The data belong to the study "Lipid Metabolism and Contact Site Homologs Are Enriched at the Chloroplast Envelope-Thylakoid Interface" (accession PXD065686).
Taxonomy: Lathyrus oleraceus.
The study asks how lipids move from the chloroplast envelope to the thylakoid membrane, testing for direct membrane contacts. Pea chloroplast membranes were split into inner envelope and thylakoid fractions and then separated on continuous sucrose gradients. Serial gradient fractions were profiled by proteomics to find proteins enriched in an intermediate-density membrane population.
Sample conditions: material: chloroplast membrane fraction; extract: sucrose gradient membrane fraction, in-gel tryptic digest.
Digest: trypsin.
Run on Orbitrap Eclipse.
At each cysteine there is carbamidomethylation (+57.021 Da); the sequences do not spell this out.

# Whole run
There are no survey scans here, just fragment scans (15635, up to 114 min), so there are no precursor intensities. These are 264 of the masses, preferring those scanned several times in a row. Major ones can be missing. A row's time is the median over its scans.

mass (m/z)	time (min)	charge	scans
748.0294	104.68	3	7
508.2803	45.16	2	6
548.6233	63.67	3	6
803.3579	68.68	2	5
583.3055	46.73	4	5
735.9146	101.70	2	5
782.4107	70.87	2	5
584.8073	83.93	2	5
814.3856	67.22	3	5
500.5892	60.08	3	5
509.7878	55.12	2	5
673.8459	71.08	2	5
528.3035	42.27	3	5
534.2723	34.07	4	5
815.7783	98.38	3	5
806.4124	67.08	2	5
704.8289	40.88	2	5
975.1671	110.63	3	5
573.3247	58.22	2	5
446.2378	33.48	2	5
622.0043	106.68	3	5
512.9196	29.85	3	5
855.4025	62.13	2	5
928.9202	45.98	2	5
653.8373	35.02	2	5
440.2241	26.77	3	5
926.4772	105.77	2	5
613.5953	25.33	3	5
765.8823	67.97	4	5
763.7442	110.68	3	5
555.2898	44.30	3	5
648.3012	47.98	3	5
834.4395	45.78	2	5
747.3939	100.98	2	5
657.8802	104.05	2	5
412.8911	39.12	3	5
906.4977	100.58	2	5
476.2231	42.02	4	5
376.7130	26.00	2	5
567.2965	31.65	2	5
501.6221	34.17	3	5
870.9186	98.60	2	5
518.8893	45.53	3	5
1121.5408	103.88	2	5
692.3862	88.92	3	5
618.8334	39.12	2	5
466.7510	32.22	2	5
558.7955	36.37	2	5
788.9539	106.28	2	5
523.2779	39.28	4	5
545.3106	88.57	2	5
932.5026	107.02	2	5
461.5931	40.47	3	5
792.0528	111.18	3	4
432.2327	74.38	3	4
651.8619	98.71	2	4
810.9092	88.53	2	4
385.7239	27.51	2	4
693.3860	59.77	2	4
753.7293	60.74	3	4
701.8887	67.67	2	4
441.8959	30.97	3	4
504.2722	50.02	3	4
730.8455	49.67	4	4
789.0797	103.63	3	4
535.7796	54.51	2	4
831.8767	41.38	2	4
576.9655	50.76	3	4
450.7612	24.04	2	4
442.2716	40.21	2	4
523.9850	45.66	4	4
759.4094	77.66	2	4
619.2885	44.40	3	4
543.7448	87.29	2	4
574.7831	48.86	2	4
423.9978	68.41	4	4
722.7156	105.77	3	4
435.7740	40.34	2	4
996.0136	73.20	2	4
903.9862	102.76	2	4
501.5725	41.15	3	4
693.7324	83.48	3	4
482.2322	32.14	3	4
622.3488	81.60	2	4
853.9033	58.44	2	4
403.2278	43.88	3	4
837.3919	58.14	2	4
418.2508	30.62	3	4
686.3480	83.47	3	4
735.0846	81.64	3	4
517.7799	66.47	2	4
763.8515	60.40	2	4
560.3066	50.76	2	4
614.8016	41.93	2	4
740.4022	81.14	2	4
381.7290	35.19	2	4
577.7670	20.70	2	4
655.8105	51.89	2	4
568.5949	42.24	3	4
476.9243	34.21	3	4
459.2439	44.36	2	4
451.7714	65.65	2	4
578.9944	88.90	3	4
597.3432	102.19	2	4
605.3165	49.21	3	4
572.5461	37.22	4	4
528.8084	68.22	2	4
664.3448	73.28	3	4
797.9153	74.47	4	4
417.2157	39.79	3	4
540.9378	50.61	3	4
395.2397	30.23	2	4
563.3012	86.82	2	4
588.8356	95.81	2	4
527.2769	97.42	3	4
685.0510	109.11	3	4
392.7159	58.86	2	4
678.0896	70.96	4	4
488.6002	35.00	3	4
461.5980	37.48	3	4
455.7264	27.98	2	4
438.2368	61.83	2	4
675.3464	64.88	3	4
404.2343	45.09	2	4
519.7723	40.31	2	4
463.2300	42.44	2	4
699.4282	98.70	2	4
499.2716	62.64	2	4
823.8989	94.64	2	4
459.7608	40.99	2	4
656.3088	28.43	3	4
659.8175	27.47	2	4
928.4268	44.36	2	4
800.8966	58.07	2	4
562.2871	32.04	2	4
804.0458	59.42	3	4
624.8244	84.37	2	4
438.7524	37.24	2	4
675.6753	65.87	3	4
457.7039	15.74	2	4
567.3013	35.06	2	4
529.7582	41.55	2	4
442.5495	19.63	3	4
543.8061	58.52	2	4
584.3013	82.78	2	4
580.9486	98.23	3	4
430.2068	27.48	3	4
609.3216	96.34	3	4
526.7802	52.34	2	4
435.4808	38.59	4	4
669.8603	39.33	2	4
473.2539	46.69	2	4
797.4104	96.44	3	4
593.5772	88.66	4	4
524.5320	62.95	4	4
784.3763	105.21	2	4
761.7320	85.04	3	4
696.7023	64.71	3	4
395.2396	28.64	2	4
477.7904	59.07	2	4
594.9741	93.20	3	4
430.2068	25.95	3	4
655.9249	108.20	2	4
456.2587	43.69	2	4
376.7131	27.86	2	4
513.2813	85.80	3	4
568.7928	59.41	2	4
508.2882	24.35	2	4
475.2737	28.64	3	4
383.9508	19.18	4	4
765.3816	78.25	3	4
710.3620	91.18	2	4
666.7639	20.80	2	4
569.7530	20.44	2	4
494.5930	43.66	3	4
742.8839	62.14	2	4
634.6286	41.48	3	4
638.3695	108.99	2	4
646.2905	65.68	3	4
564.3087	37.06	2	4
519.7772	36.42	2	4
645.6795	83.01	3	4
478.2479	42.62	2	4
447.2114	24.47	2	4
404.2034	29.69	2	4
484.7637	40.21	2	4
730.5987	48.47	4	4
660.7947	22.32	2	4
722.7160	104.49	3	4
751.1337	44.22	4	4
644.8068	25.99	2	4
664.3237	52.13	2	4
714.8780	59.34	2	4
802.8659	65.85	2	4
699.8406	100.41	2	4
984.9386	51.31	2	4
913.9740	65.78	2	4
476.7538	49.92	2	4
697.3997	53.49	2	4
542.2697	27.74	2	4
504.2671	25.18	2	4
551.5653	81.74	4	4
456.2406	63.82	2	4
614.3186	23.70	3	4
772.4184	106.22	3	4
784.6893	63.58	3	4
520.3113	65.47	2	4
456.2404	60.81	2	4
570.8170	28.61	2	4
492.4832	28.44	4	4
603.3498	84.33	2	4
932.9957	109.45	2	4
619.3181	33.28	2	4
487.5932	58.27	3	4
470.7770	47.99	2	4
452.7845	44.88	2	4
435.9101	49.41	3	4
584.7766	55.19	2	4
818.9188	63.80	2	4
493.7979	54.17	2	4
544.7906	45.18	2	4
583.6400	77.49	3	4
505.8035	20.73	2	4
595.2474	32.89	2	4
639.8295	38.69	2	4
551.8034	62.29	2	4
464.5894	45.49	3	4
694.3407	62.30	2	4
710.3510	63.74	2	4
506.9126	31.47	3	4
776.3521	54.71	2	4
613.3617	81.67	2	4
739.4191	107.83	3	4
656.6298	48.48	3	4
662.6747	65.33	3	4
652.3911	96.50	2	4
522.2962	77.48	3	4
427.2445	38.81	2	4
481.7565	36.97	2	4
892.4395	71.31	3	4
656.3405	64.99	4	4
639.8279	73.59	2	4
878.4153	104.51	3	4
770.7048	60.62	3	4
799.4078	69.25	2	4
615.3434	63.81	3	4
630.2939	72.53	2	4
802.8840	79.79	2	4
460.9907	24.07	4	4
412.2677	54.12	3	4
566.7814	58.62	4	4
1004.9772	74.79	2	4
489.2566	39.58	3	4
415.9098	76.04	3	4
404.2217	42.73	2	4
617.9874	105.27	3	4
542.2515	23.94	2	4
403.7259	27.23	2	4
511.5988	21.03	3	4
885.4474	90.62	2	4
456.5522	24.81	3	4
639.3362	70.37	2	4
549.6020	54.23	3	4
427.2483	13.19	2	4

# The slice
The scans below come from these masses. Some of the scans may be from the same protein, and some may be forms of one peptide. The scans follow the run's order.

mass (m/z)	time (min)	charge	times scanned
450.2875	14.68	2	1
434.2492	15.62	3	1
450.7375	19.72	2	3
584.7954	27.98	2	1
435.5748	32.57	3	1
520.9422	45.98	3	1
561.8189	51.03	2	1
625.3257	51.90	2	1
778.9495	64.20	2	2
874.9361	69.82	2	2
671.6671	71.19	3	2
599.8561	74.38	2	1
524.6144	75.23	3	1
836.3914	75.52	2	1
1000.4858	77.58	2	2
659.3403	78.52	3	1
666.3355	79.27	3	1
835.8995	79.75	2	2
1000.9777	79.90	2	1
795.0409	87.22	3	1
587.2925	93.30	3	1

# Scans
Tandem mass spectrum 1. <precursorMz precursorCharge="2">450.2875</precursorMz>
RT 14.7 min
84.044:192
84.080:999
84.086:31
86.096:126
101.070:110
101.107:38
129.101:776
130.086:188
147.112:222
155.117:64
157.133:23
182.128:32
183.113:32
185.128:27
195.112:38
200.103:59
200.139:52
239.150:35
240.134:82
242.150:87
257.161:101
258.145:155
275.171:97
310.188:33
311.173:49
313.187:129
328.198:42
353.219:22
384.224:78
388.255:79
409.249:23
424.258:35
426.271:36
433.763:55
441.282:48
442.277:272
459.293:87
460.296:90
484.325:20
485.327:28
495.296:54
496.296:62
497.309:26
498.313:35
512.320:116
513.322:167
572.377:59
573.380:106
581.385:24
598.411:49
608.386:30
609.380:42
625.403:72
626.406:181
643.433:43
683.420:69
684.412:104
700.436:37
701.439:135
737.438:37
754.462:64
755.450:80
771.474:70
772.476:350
Candidate peptides:
  KAQLALQK, 99%
Protein: Membrane-associated protein VIPP1, chloroplastic (VIPP1, Q03943)
Identified fragments: 84.04 immonium Q-NH3, 84.08 immonium K-NH3, 86.10 immonium L/I, 101.07 immonium Q, 101.11 a1, 129.10 y1-H2O, 130.09 y1-NH3, 147.11 y1, 182.13 b2-H2O, 183.11 b2-NH3, 200.14 b2, 257.16 y2-H2O, 258.15 y2-NH3, 275.17 y2, 310.19 b3-H2O, 311.17 b3-NH3, 313.19 AQL internal, 328.20 b3, 384.22 AQLA internal, 388.26 y3, 424.26 b4-NH3, 426.27 QLAL internal, 441.28 b4, 459.29 y4, 484.33 a5, 495.30 b5-NH3, 512.32 b5, 572.38 y5, 625.40 b6, 700.44 y6, 771.47 y7

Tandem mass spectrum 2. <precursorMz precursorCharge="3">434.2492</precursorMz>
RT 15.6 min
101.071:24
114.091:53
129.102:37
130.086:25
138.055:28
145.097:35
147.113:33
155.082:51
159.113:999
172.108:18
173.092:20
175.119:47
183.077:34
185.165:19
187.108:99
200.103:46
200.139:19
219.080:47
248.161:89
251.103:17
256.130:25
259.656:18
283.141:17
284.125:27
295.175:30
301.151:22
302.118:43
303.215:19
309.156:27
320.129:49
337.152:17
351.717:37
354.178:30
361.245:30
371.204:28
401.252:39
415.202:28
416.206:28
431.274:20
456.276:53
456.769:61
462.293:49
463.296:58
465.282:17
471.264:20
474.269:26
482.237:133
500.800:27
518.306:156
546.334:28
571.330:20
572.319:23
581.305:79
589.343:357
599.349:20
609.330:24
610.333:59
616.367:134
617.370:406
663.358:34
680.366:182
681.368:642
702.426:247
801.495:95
Candidate peptides:
  QATAQVLASQKR, 99%
Protein: Membrane-associated protein VIPP1, chloroplastic (VIPP1, Q03943)
Identified fragments: 101.07 a1, 172.11 a2, 175.12 y1, 183.08 b2-NH3, 200.10 b2, 259.66 y4++, 283.14 b3-H2O, 284.13 b3-NH3, 295.18 y5++, 301.15 b3, 303.22 y2, 351.72 y6++, 354.18 b4-H2O, 401.25 y7++, 431.27 y3, 456.28 y8-H2O++, 456.77 y8-NH3++, 465.28 y8++, 482.24 b5-H2O, 500.80 y9++, 518.31 y4, 571.33 y5-H2O, 572.32 y5-NH3, 581.31 b6-H2O, 589.34 y5, 702.43 y6, 801.50 y7
Probably mixed in: SVAM(ox)TITK [z=2] - 147.11 y1, 187.11 b2, 248.16 y2, 361.25 y3, 462.29 y4, 609.33 y5, 680.37 y6

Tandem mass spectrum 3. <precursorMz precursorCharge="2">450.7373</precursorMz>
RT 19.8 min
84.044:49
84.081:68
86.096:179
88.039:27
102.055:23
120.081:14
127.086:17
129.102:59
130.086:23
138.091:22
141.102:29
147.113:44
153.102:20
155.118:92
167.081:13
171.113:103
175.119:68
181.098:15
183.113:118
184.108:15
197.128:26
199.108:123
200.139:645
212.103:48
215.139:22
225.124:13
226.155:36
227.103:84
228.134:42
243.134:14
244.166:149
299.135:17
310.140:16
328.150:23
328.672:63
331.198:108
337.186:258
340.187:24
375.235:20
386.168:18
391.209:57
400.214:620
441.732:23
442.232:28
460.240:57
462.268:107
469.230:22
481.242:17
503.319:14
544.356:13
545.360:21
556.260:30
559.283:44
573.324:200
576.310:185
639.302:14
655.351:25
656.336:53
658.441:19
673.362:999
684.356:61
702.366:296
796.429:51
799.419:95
Candidate peptides:
  TPELESPK, 99%
Protein: SOUL heme-binding family protein (KIW84_010657, A0A9D5BA31)
Identified fragments: 84.04 immonium E-H2O, 84.08 immonium K-NH3, 86.10 immonium L/I, 102.06 immonium E, 129.10 y1-H2O, 130.09 y1-NH3, 147.11 y1, 171.11 a2, 181.10 b2-H2O, 199.11 b2, 226.16 y2-H2O, 244.17 y2, 310.14 b3-H2O, 328.15 b3, 331.20 y3, 340.19 PEL internal, 391.21 y7-H2O++, 400.21 y7++, 441.73 precursor-H2O++, 442.23 y4-H2O, 460.24 y4, 469.23 PELE internal, 556.26 PELES internal, 573.32 y5, 639.30 b6-H2O, 684.36 y6-H2O, 702.37 y6, 799.42 y7

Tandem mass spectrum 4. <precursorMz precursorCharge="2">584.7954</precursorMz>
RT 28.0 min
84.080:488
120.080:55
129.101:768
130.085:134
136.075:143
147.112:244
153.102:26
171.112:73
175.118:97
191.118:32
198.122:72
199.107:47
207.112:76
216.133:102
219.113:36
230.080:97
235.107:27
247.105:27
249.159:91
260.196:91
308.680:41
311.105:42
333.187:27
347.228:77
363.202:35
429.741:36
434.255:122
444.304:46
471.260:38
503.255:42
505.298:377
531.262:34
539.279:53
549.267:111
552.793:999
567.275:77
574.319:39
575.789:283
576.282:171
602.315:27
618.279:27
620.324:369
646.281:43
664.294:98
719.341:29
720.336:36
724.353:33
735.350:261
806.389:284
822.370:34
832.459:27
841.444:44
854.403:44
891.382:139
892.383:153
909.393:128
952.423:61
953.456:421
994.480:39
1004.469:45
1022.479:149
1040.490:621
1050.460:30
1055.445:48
Candidate peptides:
  KSFADN(deam)ASSLK, 99%
Protein: Membrane-associated protein VIPP1, chloroplastic (VIPP1, Q03943)
Identified fragments: 84.08 immonium K-NH3, 120.08 immonium F, 129.10 y1-H2O, 130.09 y1-NH3, 147.11 y1, 191.12 FA-CO internal, 198.12 b2-H2O, 199.11 b2-NH3, 207.11 SF-CO internal, 216.13 b2, 219.11 FA internal, 235.11 SF internal, 260.20 y2, 347.23 y3, 363.20 b3, 434.26 y4, 505.30 y5, 531.26 b5-H2O, 549.27 b5, 575.79 precursor-H2O++, 576.28 precursor-NH3++, 602.32 y6-H2O, 620.32 y6, 646.28 b6-H2O, 664.29 b6, 735.35 y7, 806.39 y8, 822.37 b8, 891.38 b9-H2O, 892.38 b9-H2O isotope, 909.39 b9, 953.46 y9, 994.48 a10, 1004.47 b10-H2O, 1022.48 b10, 1040.49 y10

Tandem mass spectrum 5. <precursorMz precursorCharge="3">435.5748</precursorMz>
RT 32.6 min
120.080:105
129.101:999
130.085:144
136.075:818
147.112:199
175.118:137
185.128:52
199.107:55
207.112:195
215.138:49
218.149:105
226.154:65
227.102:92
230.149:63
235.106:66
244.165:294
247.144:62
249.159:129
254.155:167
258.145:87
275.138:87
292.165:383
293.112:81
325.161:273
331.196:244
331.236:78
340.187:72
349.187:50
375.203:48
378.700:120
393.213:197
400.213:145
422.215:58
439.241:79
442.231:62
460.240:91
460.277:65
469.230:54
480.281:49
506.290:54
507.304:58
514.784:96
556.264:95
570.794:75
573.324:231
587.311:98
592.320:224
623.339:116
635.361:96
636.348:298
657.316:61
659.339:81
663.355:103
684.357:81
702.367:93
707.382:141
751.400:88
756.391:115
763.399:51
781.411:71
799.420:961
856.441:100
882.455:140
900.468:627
Relative to scan 3, this peptide measures about 404.24 Da heavier. Shared peaks include scan 3's y1, y2, y3, y4, y5, y6, y7 and y7++.
Candidate peptides:
  IYKTPELESPK, 99%
Protein: SOUL heme-binding family protein (KIW84_010657, A0A9D5BA31)
Identified fragments: 129.10 y1-H2O, 130.09 y1-NH3, 136.08 immonium Y, 147.11 y1, 199.11 TP internal, 226.15 y2-H2O, 227.10 PE internal, 230.15 KT internal, 244.17 y2, 249.16 a2, 292.17 YK internal, 331.20 y3, 340.19 PEL internal, 375.20 YKT-H2O internal, 393.21 YKT internal, 400.21 y7++, 442.23 y4-H2O, 460.24 y4, 469.23 PELE internal, 514.78 y9++, 556.26 PELES internal, 573.32 y5, 587.31 y10-H2O++, 684.36 y6-H2O, 702.37 y6, 781.41 y7-H2O, 799.42 y7, 882.46 y8-H2O, 900.47 y8

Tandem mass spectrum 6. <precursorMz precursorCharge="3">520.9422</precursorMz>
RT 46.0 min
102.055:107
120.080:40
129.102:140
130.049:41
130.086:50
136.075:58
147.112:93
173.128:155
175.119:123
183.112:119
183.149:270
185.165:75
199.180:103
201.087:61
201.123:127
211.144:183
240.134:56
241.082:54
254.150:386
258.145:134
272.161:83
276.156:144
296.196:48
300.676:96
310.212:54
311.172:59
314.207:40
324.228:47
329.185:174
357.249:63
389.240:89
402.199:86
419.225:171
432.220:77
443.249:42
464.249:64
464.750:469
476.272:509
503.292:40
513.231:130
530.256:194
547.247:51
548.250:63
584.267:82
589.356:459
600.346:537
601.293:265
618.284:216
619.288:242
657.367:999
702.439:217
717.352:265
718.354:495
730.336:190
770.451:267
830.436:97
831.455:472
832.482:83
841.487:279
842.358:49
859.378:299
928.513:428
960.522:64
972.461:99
Candidate peptides:
  KSDAQAEEIISIEK, 99%
Protein: Small ribosomal subunit protein bS20c (KIW84_044232, A0A9D5AVR1)
Identified fragments: 102.06 immonium E, 129.10 y1-H2O, 130.09 y1-NH3, 147.11 y1, 258.15 y2-H2O, 276.16 y2, 296.20 IIS-H2O internal, 314.21 IIS internal, 389.24 y3, 402.20 b4, 443.25 EIIS internal, 476.27 y4, 513.23 b5-NH3, 530.26 b5, 584.27 b6-NH3, 589.36 y5, 601.29 b6, 702.44 y6, 730.34 b7, 842.36 b8-NH3, 859.38 b8, 960.52 y8, 972.46 b9
Probably mixed in: LPIVADAADR [z=2] - 175.12 y1, 211.14 b2, 324.23 b3, 432.22 y4, 547.25 y5, 618.28 y6, 717.35 y7, 830.44 y8

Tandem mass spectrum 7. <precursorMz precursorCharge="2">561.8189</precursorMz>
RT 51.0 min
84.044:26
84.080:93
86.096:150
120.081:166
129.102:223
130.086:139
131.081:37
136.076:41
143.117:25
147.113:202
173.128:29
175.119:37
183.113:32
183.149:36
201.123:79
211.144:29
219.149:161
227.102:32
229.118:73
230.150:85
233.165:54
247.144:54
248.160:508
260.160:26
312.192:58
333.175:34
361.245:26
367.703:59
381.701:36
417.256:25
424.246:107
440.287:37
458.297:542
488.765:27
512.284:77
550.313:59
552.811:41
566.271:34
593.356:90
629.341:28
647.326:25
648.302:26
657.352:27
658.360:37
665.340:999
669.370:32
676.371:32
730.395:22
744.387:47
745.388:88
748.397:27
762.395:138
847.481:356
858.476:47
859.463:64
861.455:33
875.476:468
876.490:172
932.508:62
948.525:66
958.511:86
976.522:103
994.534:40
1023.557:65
Candidate peptides:
  VFFRDPITK, 99%
Protein: SOUL heme-binding family protein (KIW84_010657, A0A9D5BA31)
Identified fragments: 84.08 immonium K-NH3, 86.10 immonium L/I, 120.08 immonium F, 129.10 y1-H2O, 130.09 y1-NH3, 147.11 y1, 183.15 PI-CO internal, 211.14 PI internal, 219.15 a2, 230.15 y2-H2O, 247.14 b2, 248.16 y2, 312.19 PIT internal, 333.18 b5++, 361.25 y3, 381.70 b6++, 440.29 y4-H2O, 458.30 y4, 488.77 b8++, 512.28 y8++, 550.31 b4, 552.81 precursor-H2O++, 566.27 FFRD internal, 647.33 b5-H2O, 665.34 b5, 744.39 b6-H2O, 762.40 b6, 847.48 a7, 858.48 y7-H2O, 859.46 y7-NH3, 875.48 b7, 876.49 y7, 948.53 a8, 958.51 b8-H2O, 976.52 b8, 1023.56 y8

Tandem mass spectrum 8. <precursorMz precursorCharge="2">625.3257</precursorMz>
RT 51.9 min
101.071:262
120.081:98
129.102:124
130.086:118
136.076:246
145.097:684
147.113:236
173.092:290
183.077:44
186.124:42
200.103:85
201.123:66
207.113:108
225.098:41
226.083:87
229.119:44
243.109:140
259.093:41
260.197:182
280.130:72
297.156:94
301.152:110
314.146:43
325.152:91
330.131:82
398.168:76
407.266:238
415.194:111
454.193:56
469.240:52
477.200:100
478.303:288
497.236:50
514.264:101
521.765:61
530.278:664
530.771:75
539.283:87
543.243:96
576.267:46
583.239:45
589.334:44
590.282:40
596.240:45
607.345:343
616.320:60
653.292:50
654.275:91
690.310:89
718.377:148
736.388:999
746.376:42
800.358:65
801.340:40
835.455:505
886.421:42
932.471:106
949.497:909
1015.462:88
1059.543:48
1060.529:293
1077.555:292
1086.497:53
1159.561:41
Candidate peptides:
  TAQNVEEAFIK, 99%
Protein: Ras- protein RABB1c (KIW84_014713, A0A9D5GZL6)
Identified fragments: 101.07 immonium Q, 120.08 immonium F, 129.10 y1-H2O, 130.09 y1-NH3, 145.10 a2, 147.11 y1, 173.09 b2, 200.10 AQ internal, 201.12 VE-CO internal, 229.12 VE internal, 243.11 QN internal, 259.09 EE internal, 260.20 y2, 301.15 b3, 314.15 AQN internal, 330.13 EEA internal, 398.17 b4-NH3, 407.27 y3, 415.19 b4, 477.20 EEAF internal, 478.30 y4, 497.24 b5-NH3, 514.26 b5, 530.28 y9-H2O++, 530.77 y9-NH3++, 539.28 y9++, 589.33 y5-H2O, 607.35 y5, 616.32 precursor-H2O++, 718.38 y6-H2O, 736.39 y6, 835.46 y7, 932.47 y8-NH3, 949.50 y8, 1059.54 y9-H2O, 1060.53 y9-NH3, 1077.56 y9

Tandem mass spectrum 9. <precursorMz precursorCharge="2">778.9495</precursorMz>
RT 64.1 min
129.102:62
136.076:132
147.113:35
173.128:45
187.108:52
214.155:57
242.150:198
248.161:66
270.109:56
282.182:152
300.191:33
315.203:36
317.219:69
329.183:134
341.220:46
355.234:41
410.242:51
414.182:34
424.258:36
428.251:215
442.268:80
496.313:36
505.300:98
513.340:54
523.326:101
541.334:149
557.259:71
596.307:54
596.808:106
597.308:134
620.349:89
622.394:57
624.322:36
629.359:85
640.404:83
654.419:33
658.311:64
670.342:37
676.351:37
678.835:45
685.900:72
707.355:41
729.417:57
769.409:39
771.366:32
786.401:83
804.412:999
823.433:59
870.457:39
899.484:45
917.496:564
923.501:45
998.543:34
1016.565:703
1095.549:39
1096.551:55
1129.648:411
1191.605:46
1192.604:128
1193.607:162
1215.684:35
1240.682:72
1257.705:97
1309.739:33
Candidate peptides:
  VSIQIVLPSDKETK, 99%
Protein: SOUL heme-binding family protein (KIW84_010657, A0A9D5BA31)
Identified fragments: 129.10 y1-H2O, 147.11 y1, 187.11 b2, 214.16 IQ-CO internal, 242.15 IQ internal, 248.16 y2, 282.18 b3-H2O, 300.19 b3, 329.18 SIQ internal, 341.22 QIV internal, 355.23 IQI internal, 410.24 b4-H2O, 428.25 b4, 442.27 SIQI internal, 505.30 y4, 513.34 a5, 523.33 b5-H2O, 541.33 b5, 557.26 PSDKE internal, 620.35 y11-H2O++, 622.39 b6-H2O, 629.36 y11++, 640.40 b6, 685.90 y12++, 707.36 y6, 729.42 y13++, 786.40 y7-H2O, 804.41 y7, 899.48 y8-H2O, 917.50 y8, 1016.57 y9, 1129.65 y10, 1240.68 y11-NH3, 1257.71 y11, 1309.74 b12

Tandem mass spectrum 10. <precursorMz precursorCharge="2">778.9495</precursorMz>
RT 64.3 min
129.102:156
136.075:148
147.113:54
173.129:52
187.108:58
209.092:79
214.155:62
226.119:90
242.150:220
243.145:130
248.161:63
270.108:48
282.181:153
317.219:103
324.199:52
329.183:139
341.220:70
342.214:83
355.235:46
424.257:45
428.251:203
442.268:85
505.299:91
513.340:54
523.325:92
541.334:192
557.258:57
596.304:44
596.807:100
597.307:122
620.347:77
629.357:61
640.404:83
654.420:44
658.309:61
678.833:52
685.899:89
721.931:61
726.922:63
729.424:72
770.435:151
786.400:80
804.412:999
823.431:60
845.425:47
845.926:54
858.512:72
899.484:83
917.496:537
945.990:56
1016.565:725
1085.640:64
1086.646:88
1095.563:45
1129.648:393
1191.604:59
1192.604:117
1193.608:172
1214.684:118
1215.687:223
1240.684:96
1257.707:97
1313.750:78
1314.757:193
Same precursor as scan 9 and at about the same time. Recurring here: scan 9's y4, y7, y8, y9, y10, y11, y11++ and y12++.
Candidate peptides:
  VSIQIVLPSDKETK, 99%
Protein: SOUL heme-binding family protein (KIW84_010657, A0A9D5BA31)
Identified fragments: 129.10 y1-H2O, 147.11 y1, 187.11 b2, 214.16 IQ-CO internal, 242.15 IQ internal, 248.16 y2, 282.18 b3-H2O, 329.18 SIQ internal, 341.22 QIV internal, 355.24 IQI internal, 428.25 b4, 442.27 SIQI internal, 505.30 y4, 513.34 a5, 523.33 b5-H2O, 541.33 b5, 557.26 PSDKE internal, 620.35 y11-H2O++, 629.36 y11++, 640.40 b6, 658.31 PSDKET internal, 685.90 y12++, 770.44 precursor-NH3++, 786.40 y7-H2O, 804.41 y7, 899.48 y8-H2O, 917.50 y8, 1016.57 y9, 1129.65 y10, 1240.68 y11-NH3, 1257.71 y11

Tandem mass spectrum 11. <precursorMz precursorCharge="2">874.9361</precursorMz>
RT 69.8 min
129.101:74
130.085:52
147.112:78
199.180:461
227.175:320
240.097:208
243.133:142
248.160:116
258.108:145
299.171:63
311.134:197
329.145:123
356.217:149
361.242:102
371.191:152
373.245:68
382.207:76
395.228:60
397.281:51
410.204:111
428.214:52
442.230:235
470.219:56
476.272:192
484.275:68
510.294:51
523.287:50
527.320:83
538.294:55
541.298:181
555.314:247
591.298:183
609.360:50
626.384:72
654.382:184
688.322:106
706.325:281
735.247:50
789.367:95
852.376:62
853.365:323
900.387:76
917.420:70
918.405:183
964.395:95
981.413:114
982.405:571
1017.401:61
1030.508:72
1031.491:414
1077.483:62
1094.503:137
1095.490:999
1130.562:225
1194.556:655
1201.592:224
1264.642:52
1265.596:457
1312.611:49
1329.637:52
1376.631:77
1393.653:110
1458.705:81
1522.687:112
Candidate peptides:
  ILEQAVLEM(ox)N(deam)DDLTK, 99%
Protein: Membrane-associated protein VIPP1, chloroplastic (VIPP1, Q03943)
Identified fragments: 129.10 y1-H2O, 130.09 y1-NH3, 147.11 y1, 199.18 a2, 227.18 b2, 240.10 EQ-H2O internal, 243.13 LE internal, 248.16 y2, 258.11 EQ internal, 299.17 QAV internal, 311.13 EQA-H2O internal, 329.15 EQA internal, 356.22 b3, 361.24 y3, 371.19 LEQ internal, 428.21 EQAV internal, 442.23 LEQA internal, 476.27 y4, 484.28 b4, 527.32 a5, 538.29 b5-NH3, 555.31 b5, 591.30 y5, 626.38 a6, 654.38 b6, 688.32 y6-H2O, 706.33 y6, 789.37 y7-CH4SO, 853.37 y7, 918.41 y8-CH4SO, 964.40 y8-H2O, 982.41 y8, 1031.49 y9-CH4SO, 1077.48 y9-H2O, 1095.49 y9, 1130.56 y10-CH4SO, 1194.56 y10, 1201.59 y11-CH4SO, 1265.60 y11, 1376.63 y12-NH3, 1393.65 y12, 1458.71 y13-CH4SO, 1522.69 y13

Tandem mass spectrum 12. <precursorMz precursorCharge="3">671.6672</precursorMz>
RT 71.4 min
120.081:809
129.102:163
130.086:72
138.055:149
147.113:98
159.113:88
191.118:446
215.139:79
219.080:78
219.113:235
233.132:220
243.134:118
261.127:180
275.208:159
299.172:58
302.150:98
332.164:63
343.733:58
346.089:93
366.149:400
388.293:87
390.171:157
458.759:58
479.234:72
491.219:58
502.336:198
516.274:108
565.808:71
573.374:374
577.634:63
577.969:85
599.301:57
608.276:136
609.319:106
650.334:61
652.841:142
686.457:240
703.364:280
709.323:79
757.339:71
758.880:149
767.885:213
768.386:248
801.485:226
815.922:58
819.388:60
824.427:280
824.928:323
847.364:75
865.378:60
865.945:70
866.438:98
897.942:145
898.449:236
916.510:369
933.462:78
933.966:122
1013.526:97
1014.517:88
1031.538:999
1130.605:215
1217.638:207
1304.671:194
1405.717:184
Candidate peptides:
  FAM(ox)LETSSVDDDLANLKK, 99%
Protein: Membrane-associated protein VIPP1, chloroplastic (VIPP1, Q03943)
Identified fragments: 120.08 immonium F, 129.10 y1-H2O, 130.09 y1-NH3, 147.11 y1, 191.12 a2, 215.14 LE-CO internal, 219.08 AM(ox) internal, 219.11 b2, 233.13 M(ox)L-CO internal, 243.13 LE internal, 261.13 M(ox)L internal, 275.21 y2, 299.17 LAN internal, 302.15 b3-CH4SO, 332.16 AM(ox)L internal, 343.73 y6++, 346.09 DDD internal, 366.15 b3, 388.29 y3, 390.17 M(ox)LE internal, 458.76 y8++, 479.23 b4, 491.22 M(ox)LET internal, 502.34 y4, 516.27 y9++, 565.81 y10++, 573.37 y5, 608.28 b5, 609.32 y11++, 650.33 precursor-CH4SO+++, 652.84 y12++, 686.46 y6, 703.36 y13++, 709.32 b6, 758.88 y14-H2O++, 767.89 y14++, 768.39 y14++ isotope, 801.49 y7, 819.39 b8-CH4SO, 824.43 y15++, 824.93 y15++ isotope, 865.38 b8-H2O, 865.95 y16-CH4SO++, 897.94 y16++, 898.45 y16++ isotope, 916.51 y8, 933.46 y17++, 933.97 y17++ isotope, 1013.53 y9-H2O, 1014.52 y9-NH3, 1031.54 y9, 1130.61 y10, 1217.64 y11, 1304.67 y12, 1405.72 y13

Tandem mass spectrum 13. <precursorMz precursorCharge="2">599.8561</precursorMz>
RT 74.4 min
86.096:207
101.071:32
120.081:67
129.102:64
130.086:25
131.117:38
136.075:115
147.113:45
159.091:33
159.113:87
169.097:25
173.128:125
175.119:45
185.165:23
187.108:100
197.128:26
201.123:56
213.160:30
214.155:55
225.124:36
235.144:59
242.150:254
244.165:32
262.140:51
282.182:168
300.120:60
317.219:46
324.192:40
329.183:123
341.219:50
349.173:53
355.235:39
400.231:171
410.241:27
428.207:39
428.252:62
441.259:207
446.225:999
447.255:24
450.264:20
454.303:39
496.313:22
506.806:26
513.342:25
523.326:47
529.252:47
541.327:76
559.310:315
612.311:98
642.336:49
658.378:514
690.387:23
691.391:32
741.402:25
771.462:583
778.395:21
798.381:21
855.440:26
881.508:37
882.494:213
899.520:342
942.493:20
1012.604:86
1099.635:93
Compared with scan 9, the neutral mass is about 358.19 Da lighter. Shared peaks include that scan's b2, b4 and y1. Moved by the same mass: scan 9's y6 to 349.17 (y3 here), y7 to 446.23 (y4 here), y8 to 559.31 (y5 here), y9 to 658.38 (y6 here), y10 to 771.46 (y7 here).
Candidate peptides:
  VSIQIVLPSDK, 99%
Protein: SOUL heme-binding family protein (KIW84_010657, A0A9D5BA31)
Identified fragments: 86.10 immonium L/I, 101.07 immonium Q, 129.10 y1-H2O, 130.09 y1-NH3, 147.11 y1, 159.11 a2, 169.10 b2-H2O, 173.13 SI-CO internal, 185.17 IV-CO internal, 187.11 b2, 201.12 SI internal, 213.16 IV internal, 214.16 IQ-CO internal, 242.15 IQ internal, 262.14 y2, 282.18 b3-H2O, 300.12 PSD internal, 329.18 SIQ internal, 341.22 QIV internal, 349.17 y3, 355.24 IQI internal, 410.24 b4-H2O, 428.25 b4, 441.26 y8-H2O++, 446.23 y4, 450.26 y8++, 454.30 IQIV internal, 506.81 y9++, 523.33 b5-H2O, 559.31 y5, 658.38 y6, 771.46 y7, 881.51 y8-H2O, 882.49 y8-NH3, 899.52 y8, 1012.60 y9, 1099.64 y10

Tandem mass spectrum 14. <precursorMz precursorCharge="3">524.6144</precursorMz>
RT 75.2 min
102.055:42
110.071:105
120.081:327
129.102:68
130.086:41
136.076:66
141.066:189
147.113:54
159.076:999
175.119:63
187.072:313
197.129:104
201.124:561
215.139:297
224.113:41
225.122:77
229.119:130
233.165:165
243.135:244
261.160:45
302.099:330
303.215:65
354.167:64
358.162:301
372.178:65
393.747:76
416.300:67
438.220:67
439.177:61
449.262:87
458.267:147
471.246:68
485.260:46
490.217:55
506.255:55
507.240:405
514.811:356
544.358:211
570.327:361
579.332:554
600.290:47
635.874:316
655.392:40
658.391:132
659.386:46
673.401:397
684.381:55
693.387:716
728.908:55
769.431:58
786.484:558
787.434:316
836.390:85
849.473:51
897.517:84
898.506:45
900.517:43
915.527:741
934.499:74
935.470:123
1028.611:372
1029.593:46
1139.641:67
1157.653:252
Candidate peptides:
  DADIEIELEQLRK, 99%
Protein: Membrane-associated protein VIPP1, chloroplastic (VIPP1, Q03943)
Identified fragments: 102.06 immonium E, 129.10 y1-H2O, 130.09 y1-NH3, 147.11 y1, 159.08 a2, 187.07 b2, 201.12 DI-CO internal, 215.14 IE-CO internal, 225.12 IE-H2O internal, 229.12 DI internal, 243.14 IE internal, 302.10 b3, 303.22 y2, 354.17 EIE-H2O internal, 358.16 DIE internal, 372.18 EIE internal, 393.75 y6++, 416.30 y3, 449.26 y7-H2O++, 458.27 y7++, 471.25 DIEI internal, 485.26 IEIE internal, 514.81 y8++, 544.36 y4, 570.33 y9-H2O++, 579.33 y9++, 635.87 y10++, 655.39 y5-H2O, 673.40 y5, 684.38 y11-H2O++, 693.39 y11++, 728.91 y12++, 786.48 y6, 897.52 y7-H2O, 898.51 y7-NH3, 915.53 y7, 1028.61 y8, 1139.64 y9-H2O, 1157.65 y9

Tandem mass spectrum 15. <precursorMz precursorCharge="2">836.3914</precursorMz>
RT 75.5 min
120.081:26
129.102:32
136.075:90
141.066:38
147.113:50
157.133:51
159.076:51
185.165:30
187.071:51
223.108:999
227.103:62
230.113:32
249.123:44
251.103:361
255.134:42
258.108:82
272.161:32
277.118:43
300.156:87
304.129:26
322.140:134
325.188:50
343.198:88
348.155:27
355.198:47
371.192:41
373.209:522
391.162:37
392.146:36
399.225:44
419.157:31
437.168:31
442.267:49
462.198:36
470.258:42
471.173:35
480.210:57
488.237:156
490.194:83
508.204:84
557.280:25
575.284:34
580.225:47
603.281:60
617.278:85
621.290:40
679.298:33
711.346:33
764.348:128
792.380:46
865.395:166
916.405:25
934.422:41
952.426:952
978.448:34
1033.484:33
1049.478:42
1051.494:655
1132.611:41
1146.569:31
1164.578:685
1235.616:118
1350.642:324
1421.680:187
Candidate peptides:
  SYAN(deam)ALVSTFEDPEK, 99%
Protein: Membrane-associated protein VIPP1, chloroplastic (VIPP1, Q03943)
Identified fragments: 120.08 immonium F, 129.10 y1-H2O, 136.08 immonium Y, 147.11 y1, 159.08 AN(deam)-CO internal, 187.07 AN(deam) internal, 223.11 a2, 227.10 PE internal, 249.12 TF internal, 251.10 b2, 258.11 AN(deam)A internal, 277.12 FE internal, 300.16 N(deam)AL internal, 304.13 b3-H2O, 322.14 b3, 355.20 y3-H2O, 371.19 AN(deam)AL internal, 373.21 y3, 392.15 FED internal, 399.23 N(deam)ALV internal, 419.16 b4-H2O, 437.17 b4, 471.17 EDPE internal, 480.21 a5, 488.24 y4, 490.19 b5-H2O, 508.20 b5, 603.28 b6-H2O, 617.28 y5, 621.29 b6, 711.35 y13++, 764.35 y6, 865.40 y7, 934.42 y8-H2O, 952.43 y8, 1033.48 y9-H2O, 1051.49 y9, 1146.57 y10-H2O, 1164.58 y10, 1235.62 y11, 1350.64 y12, 1421.68 y13

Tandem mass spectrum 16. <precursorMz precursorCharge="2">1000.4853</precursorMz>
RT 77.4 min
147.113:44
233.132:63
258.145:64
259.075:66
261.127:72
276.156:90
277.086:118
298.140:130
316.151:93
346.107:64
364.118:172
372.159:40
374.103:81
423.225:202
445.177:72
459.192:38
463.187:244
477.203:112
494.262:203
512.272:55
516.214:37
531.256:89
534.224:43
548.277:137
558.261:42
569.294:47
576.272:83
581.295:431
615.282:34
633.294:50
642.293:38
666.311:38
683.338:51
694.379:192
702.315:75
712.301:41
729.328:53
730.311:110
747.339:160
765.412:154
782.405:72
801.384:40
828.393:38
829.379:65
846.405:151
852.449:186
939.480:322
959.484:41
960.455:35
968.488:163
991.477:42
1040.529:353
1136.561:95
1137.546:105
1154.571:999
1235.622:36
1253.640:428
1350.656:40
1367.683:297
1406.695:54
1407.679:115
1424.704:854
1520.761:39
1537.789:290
Candidate peptides:
  VSEM(ox)LGNVNTSSALSAFEK, 99%
Protein: Membrane-associated protein VIPP1, chloroplastic (VIPP1, Q03943)
Identified fragments: 147.11 y1, 233.13 M(ox)L-CO internal, 258.15 y2-H2O, 259.08 EM(ox)-H2O internal, 261.13 M(ox)L internal, 276.16 y2, 277.09 EM(ox) internal, 298.14 b3-H2O, 316.15 b3, 346.11 SEM(ox)-H2O internal, 364.12 SEM(ox) internal, 423.23 y3, 445.18 b4-H2O, 463.19 b4, 477.20 SEM(ox)L internal, 494.26 y4, 512.27 b5-CH4SO, 548.28 a5, 558.26 b5-H2O, 569.29 b6-CH4SO, 576.27 b5, 581.30 y5, 615.28 b6-H2O, 633.29 b6, 683.34 b7-CH4SO, 694.38 y6, 729.33 b7-H2O, 730.31 b7-NH3, 747.34 b7, 765.41 y7, 782.41 b8-CH4SO, 828.39 b8-H2O, 829.38 b8-NH3, 846.41 b8, 852.45 y8, 939.48 y9, 960.46 b9, 968.49 precursor-CH4SO++, 991.48 precursor-H2O++, 1040.53 y10, 1136.56 y11-H2O, 1137.55 y11-NH3, 1154.57 y11, 1235.62 y12-H2O, 1253.64 y12, 1350.66 y13-NH3, 1367.68 y13, 1406.70 y14-H2O, 1407.68 y14-NH3, 1424.70 y14, 1520.76 y15-NH3, 1537.79 y15

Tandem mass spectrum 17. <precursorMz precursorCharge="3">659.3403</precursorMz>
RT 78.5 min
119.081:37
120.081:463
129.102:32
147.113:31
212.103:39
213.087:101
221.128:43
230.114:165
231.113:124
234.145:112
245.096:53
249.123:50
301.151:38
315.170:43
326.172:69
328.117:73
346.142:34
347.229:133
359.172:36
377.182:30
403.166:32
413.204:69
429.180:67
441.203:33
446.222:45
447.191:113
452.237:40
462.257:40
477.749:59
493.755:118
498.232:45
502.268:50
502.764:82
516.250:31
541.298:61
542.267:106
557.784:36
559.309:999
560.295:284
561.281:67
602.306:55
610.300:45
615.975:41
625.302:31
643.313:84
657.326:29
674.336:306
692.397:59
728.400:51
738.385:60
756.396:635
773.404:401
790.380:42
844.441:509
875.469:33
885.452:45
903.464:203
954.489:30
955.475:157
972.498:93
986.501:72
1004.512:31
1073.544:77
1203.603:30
Candidate peptides:
  IPM(ox)TTPVFTQAVDPDLSK, 98%
Protein: SOUL heme-binding family protein (KIW84_010657, A0A9D5BA31)
Identified fragments: 120.08 immonium F, 129.10 y1-H2O, 147.11 y1, 212.10 TQ-H2O internal, 213.09 DP internal, 221.13 FT-CO internal, 230.11 TQ internal, 231.11 FT-H2O internal, 234.15 y2, 245.10 PM(ox) internal, 249.12 FT internal, 301.15 TQA internal, 326.17 PDL internal, 328.12 DPD internal, 346.14 PM(ox)T internal, 347.23 y3, 359.17 FTQ-H2O internal, 377.18 FTQ internal, 413.20 PDLS internal, 447.19 PM(ox)TT internal, 462.26 y4, 477.75 y9-H2O++, 541.30 y5-H2O, 542.27 b5-H2O, 559.31 y5, 643.31 PM(ox)TTPV internal, 657.33 b6, 674.34 y6, 692.40 b7-CH4SO, 728.40 a7, 738.39 b7-H2O, 756.40 b7, 773.40 y7, 844.44 y8, 875.47 a8, 885.45 b8-H2O, 903.46 b8, 954.49 y9-H2O, 955.48 y9-NH3, 972.50 y9, 986.50 b9-H2O, 1004.51 b9, 1073.54 y10, 1203.60 b11

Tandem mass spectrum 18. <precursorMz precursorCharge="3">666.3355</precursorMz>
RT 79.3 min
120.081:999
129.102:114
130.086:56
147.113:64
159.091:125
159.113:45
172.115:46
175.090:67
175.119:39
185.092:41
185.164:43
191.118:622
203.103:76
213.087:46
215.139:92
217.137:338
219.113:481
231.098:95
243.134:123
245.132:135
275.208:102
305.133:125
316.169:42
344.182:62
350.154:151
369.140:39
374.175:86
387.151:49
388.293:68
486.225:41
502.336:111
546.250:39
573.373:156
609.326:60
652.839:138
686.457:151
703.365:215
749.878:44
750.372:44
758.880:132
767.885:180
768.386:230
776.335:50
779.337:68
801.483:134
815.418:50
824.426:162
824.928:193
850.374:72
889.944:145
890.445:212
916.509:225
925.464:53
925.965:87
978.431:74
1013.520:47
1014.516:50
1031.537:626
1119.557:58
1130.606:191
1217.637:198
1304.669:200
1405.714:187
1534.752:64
Relative to scan 12, this peptide measures about 16.00 Da lighter. The peaks in common include that scan's y11, y11++, y12, y12++, y13, y13++, y14++ and y15++. Moved by the same mass, divided by the ion's charge: that scan's b3 to 350.15, y16++ to 889.94, y17++ to 925.46.
Candidate peptides:
  FAMLETSSVDDDLANLKK, 99%
Protein: Membrane-associated protein VIPP1, chloroplastic (VIPP1, Q03943)
Identified fragments: 120.08 immonium F, 129.10 y1-H2O, 130.09 y1-NH3, 147.11 y1, 191.12 a2, 203.10 ET-CO internal, 213.09 ET-H2O internal, 215.14 LE-CO internal, 217.14 ML-CO internal, 219.11 b2, 231.10 ET internal, 243.13 LE internal, 245.13 ML internal, 275.21 y2, 316.17 AML internal, 344.18 LET internal, 350.15 b3, 374.18 MLE internal, 388.29 y3, 502.34 y4, 573.37 y5, 609.33 y11++, 652.84 y12++, 686.46 y6, 703.37 y13++, 758.88 y14-H2O++, 767.89 y14++, 768.39 y14++ isotope, 801.48 y7, 815.42 y15-H2O++, 824.43 y15++, 824.93 y15++ isotope, 889.94 y16++, 890.45 y16++ isotope, 916.51 y8, 925.46 y17++, 925.97 y17++ isotope, 1013.52 y9-H2O, 1014.52 y9-NH3, 1031.54 y9, 1130.61 y10, 1217.64 y11, 1304.67 y12, 1405.71 y13, 1534.75 y14

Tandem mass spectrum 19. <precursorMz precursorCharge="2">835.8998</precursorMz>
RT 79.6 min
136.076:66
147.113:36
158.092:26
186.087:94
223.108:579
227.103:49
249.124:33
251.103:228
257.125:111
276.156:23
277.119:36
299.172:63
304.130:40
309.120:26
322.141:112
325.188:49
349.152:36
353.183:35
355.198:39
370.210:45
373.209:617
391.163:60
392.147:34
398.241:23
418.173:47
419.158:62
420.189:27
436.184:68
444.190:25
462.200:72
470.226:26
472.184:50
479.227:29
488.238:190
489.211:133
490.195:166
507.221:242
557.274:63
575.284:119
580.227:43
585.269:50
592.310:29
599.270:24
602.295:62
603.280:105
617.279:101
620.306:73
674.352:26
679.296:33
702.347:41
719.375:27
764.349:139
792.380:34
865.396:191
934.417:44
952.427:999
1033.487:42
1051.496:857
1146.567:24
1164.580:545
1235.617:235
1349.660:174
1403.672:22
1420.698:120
Relative to scan 15, this peptide measures about 0.98 Da lighter. Recurring here: that scan's y4, y5, y6, y7, y8, y9, y10 and y11. Moved by the same mass: scan 15's b4 to 436.18, b5 to 507.22, b6 to 620.31, y12 to 1349.66, y13 to 1420.70.
Candidate peptides:
  SYANALVSTFEDPEK, 99%
Protein: Membrane-associated protein VIPP1, chloroplastic (VIPP1, Q03943)
Identified fragments: 136.08 immonium Y, 147.11 y1, 158.09 AN-CO internal, 186.09 AN internal, 223.11 a2, 227.10 PE internal, 249.12 TF internal, 251.10 b2, 257.13 ANA internal, 276.16 y2, 277.12 FE internal, 299.17 NAL internal, 304.13 b3-H2O, 322.14 b3, 349.15 YAN internal, 355.20 y3-H2O, 370.21 ANAL internal, 373.21 y3, 392.15 FED internal, 398.24 NALV internal, 418.17 b4-H2O, 419.16 b4-NH3, 420.19 YANA internal, 436.18 b4, 470.23 y4-H2O, 479.23 a5, 488.24 y4, 489.21 b5-H2O, 490.20 b5-NH3, 507.22 b5, 592.31 a6, 599.27 y5-H2O, 602.30 b6-H2O, 603.28 b6-NH3, 617.28 y5, 620.31 b6, 702.35 b7-NH3, 719.38 b7, 764.35 y6, 792.38 y14++, 865.40 y7, 934.42 y8-H2O, 952.43 y8, 1033.49 y9-H2O, 1051.50 y9, 1146.57 y10-H2O, 1164.58 y10, 1235.62 y11, 1349.66 y12, 1403.67 y13-NH3, 1420.70 y13

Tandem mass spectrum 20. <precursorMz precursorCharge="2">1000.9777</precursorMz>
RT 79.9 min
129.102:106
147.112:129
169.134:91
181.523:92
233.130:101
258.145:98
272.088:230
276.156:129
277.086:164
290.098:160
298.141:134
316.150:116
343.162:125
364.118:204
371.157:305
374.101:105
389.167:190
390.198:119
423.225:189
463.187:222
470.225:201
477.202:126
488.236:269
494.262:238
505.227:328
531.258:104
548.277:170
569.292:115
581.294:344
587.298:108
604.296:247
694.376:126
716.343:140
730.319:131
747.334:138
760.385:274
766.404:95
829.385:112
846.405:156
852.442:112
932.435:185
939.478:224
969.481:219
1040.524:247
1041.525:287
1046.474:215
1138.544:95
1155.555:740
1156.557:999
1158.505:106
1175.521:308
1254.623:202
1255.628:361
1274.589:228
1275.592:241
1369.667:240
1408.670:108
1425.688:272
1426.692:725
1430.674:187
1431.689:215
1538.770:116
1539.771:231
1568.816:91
Relative to scan 16, this peptide measures about 0.98 Da heavier. Shared peaks include that scan's y2, y3, y4, y5, y6, y8, y9 and y10. Moved by the same mass: that scan's y11 to 1155.56, y12 to 1254.62, y14 to 1425.69, y15 to 1538.77.
Candidate peptides:
  VSEM(ox)LGNVN(deam)TSSALSAFEK, 95%
Protein: Membrane-associated protein VIPP1, chloroplastic (VIPP1, Q03943)
Identified fragments: 129.10 y1-H2O, 147.11 y1, 258.15 y2-H2O, 276.16 y2, 298.14 b3-H2O, 316.15 b3, 364.12 SEM(ox) internal, 423.23 y3, 463.19 b4, 477.20 SEM(ox)L internal, 494.26 y4, 569.29 b6-CH4SO, 581.29 y5, 694.38 y6, 747.33 b7, 829.39 b8-NH3, 846.41 b8, 852.44 y8, 939.48 y9, 1040.52 y10, 1041.53 y10 isotope, 1155.56 y11, 1156.56 y11 isotope, 1254.62 y12, 1408.67 y14-NH3, 1425.69 y14, 1538.77 y15

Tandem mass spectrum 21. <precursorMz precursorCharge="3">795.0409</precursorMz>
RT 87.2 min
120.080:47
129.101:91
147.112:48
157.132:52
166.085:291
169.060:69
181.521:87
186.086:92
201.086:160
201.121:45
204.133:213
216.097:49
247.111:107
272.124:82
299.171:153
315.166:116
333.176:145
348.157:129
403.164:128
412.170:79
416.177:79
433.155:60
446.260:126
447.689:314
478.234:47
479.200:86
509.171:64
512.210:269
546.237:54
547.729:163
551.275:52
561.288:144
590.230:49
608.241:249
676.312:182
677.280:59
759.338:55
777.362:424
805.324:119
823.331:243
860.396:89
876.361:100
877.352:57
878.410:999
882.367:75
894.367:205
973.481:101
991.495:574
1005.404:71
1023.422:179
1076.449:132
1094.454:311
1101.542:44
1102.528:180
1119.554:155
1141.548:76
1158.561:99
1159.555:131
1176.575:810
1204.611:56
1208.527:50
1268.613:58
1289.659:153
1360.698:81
Candidate peptides:
  VM(ox)TMESQAEALGQLTTDDLEGK, 98%
Protein: Membrane-associated protein VIPP1, chloroplastic (VIPP1, Q03943)
Identified fragments: 129.10 y1-H2O, 147.11 y1, 186.09 GQ internal, 201.09 AE internal, 204.13 y2, 216.10 SQ internal, 247.11 b2, 272.12 AEA internal, 299.17 LGQ internal, 315.17 y3-H2O, 333.18 y3, 348.16 b3, 416.18 ESQA internal, 433.16 TTDD internal, 446.26 y4, 479.20 b4, 509.17 M(ox)TME internal, 551.28 y10-H2O++, 561.29 y5, 590.23 b5-H2O, 608.24 b5, 676.31 y6, 759.34 b7-CH4SO, 777.36 y7, 805.32 b7-H2O, 823.33 b7, 860.40 y8-H2O, 876.36 b8-H2O, 878.41 y8, 894.37 b8, 973.48 y9-H2O, 991.50 y9, 1005.40 b9-H2O, 1023.42 b9, 1076.45 b10-H2O, 1094.45 b10, 1101.54 y10-H2O, 1102.53 y10-NH3, 1119.55 y10, 1158.56 y11-H2O, 1159.56 y11-NH3, 1176.58 y11, 1289.66 y12, 1360.70 y13

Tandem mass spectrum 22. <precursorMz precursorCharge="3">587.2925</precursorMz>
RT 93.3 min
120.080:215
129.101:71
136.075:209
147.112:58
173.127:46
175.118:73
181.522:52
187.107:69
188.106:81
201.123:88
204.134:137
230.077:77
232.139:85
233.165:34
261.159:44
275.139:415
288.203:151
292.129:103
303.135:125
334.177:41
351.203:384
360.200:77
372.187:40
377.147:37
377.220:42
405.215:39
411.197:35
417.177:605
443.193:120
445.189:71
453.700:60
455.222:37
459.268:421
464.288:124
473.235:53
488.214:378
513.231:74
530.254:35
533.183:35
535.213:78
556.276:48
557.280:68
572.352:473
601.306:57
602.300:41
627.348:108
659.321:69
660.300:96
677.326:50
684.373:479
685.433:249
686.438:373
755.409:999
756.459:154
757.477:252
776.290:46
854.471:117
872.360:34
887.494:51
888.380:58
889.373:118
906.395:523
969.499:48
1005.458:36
Candidate peptides:
  LSGNTGFNDVAGYIFGK, 99%
Protein: SOUL heme-binding family protein (KIW84_010657, A0A9D5BA31)
Identified fragments: 120.08 immonium F, 129.10 y1-H2O, 136.08 immonium Y, 147.11 y1, 173.13 a2, 187.11 y2-NH3, 201.12 b2, 204.13 y2, 230.08 ND internal, 233.17 IF-CO internal, 261.16 IF internal, 292.13 AGY internal, 334.18 y3-NH3, 351.20 y3, 372.19 b4, 377.15 FND internal, 405.22 AGYI internal, 455.22 b5-H2O, 464.29 y4, 473.24 b5, 513.23 b6-NH3, 530.25 b6, 627.35 y5, 659.32 b7-H2O, 660.30 b7-NH3, 677.33 b7, 684.37 y6, 755.41 y7, 854.47 y8, 888.38 b9-H2O, 889.37 b9-NH3, 906.40 b9, 969.50 y9, 1005.46 b10

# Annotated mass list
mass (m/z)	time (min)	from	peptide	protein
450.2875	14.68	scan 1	KAQLALQK	VIPP1
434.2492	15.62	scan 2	QATAQVLASQKR	VIPP1
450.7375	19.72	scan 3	TPELESPK	SOUL heme-binding family protein (A0A9D5BA31)
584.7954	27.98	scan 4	KSFADN(deam)ASSLK	VIPP1
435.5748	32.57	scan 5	IYKTPELESPK	SOUL heme-binding family protein (A0A9D5BA31)
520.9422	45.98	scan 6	KSDAQAEEIISIEK	Small ribosomal subunit protein bS20c (A0A9D5AVR1)
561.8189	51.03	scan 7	VFFRDPITK	SOUL heme-binding family protein (A0A9D5BA31)
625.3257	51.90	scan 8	TAQNVEEAFIK	Ras- protein RABB1c (A0A9D5GZL6)
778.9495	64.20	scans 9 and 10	VSIQIVLPSDKETK	SOUL heme-binding family protein (A0A9D5BA31)
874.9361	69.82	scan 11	ILEQAVLEM(ox)N(deam)DDLTK	VIPP1
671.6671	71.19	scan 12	FAM(ox)LETSSVDDDLANLKK	VIPP1
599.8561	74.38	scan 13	VSIQIVLPSDK	SOUL heme-binding family protein (A0A9D5BA31)
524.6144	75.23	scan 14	DADIEIELEQLRK	VIPP1
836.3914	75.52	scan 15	SYAN(deam)ALVSTFEDPEK	VIPP1
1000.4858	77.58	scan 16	VSEM(ox)LGNVNTSSALSAFEK	VIPP1
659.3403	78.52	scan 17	IPM(ox)TTPVFTQAVDPDLSK	SOUL heme-binding family protein (A0A9D5BA31)
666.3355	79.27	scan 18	FAMLETSSVDDDLANLKK	VIPP1
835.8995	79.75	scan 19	SYANALVSTFEDPEK	VIPP1
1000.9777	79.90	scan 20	VSEM(ox)LGNVN(deam)TSSALSAFEK	VIPP1
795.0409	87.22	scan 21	VM(ox)TMESQAEALGQLTTDDLEGK	VIPP1
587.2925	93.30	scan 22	LSGNTGFNDVAGYIFGK	SOUL heme-binding family protein (A0A9D5BA31)

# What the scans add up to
- Scans 1, 2, 4, 11, 12, 14, 15, 16, 18, 19, 20 and 21: 9 peptides of Membrane-associated protein VIPP1, chloroplastic (VIPP1, Q03943). These scans cover residues 73-102, 105-116, 134-141, 155-165, 212-230, 235-274 and 306-318 of its 323 residues.
- Scans 3, 5, 7, 9, 10, 13, 17 and 22: 7 peptides of SOUL heme-binding family protein (KIW84_010657, A0A9D5BA31). These scans cover residues 103-111, 212-222, 250-266 and 273-304 of its 390 residues.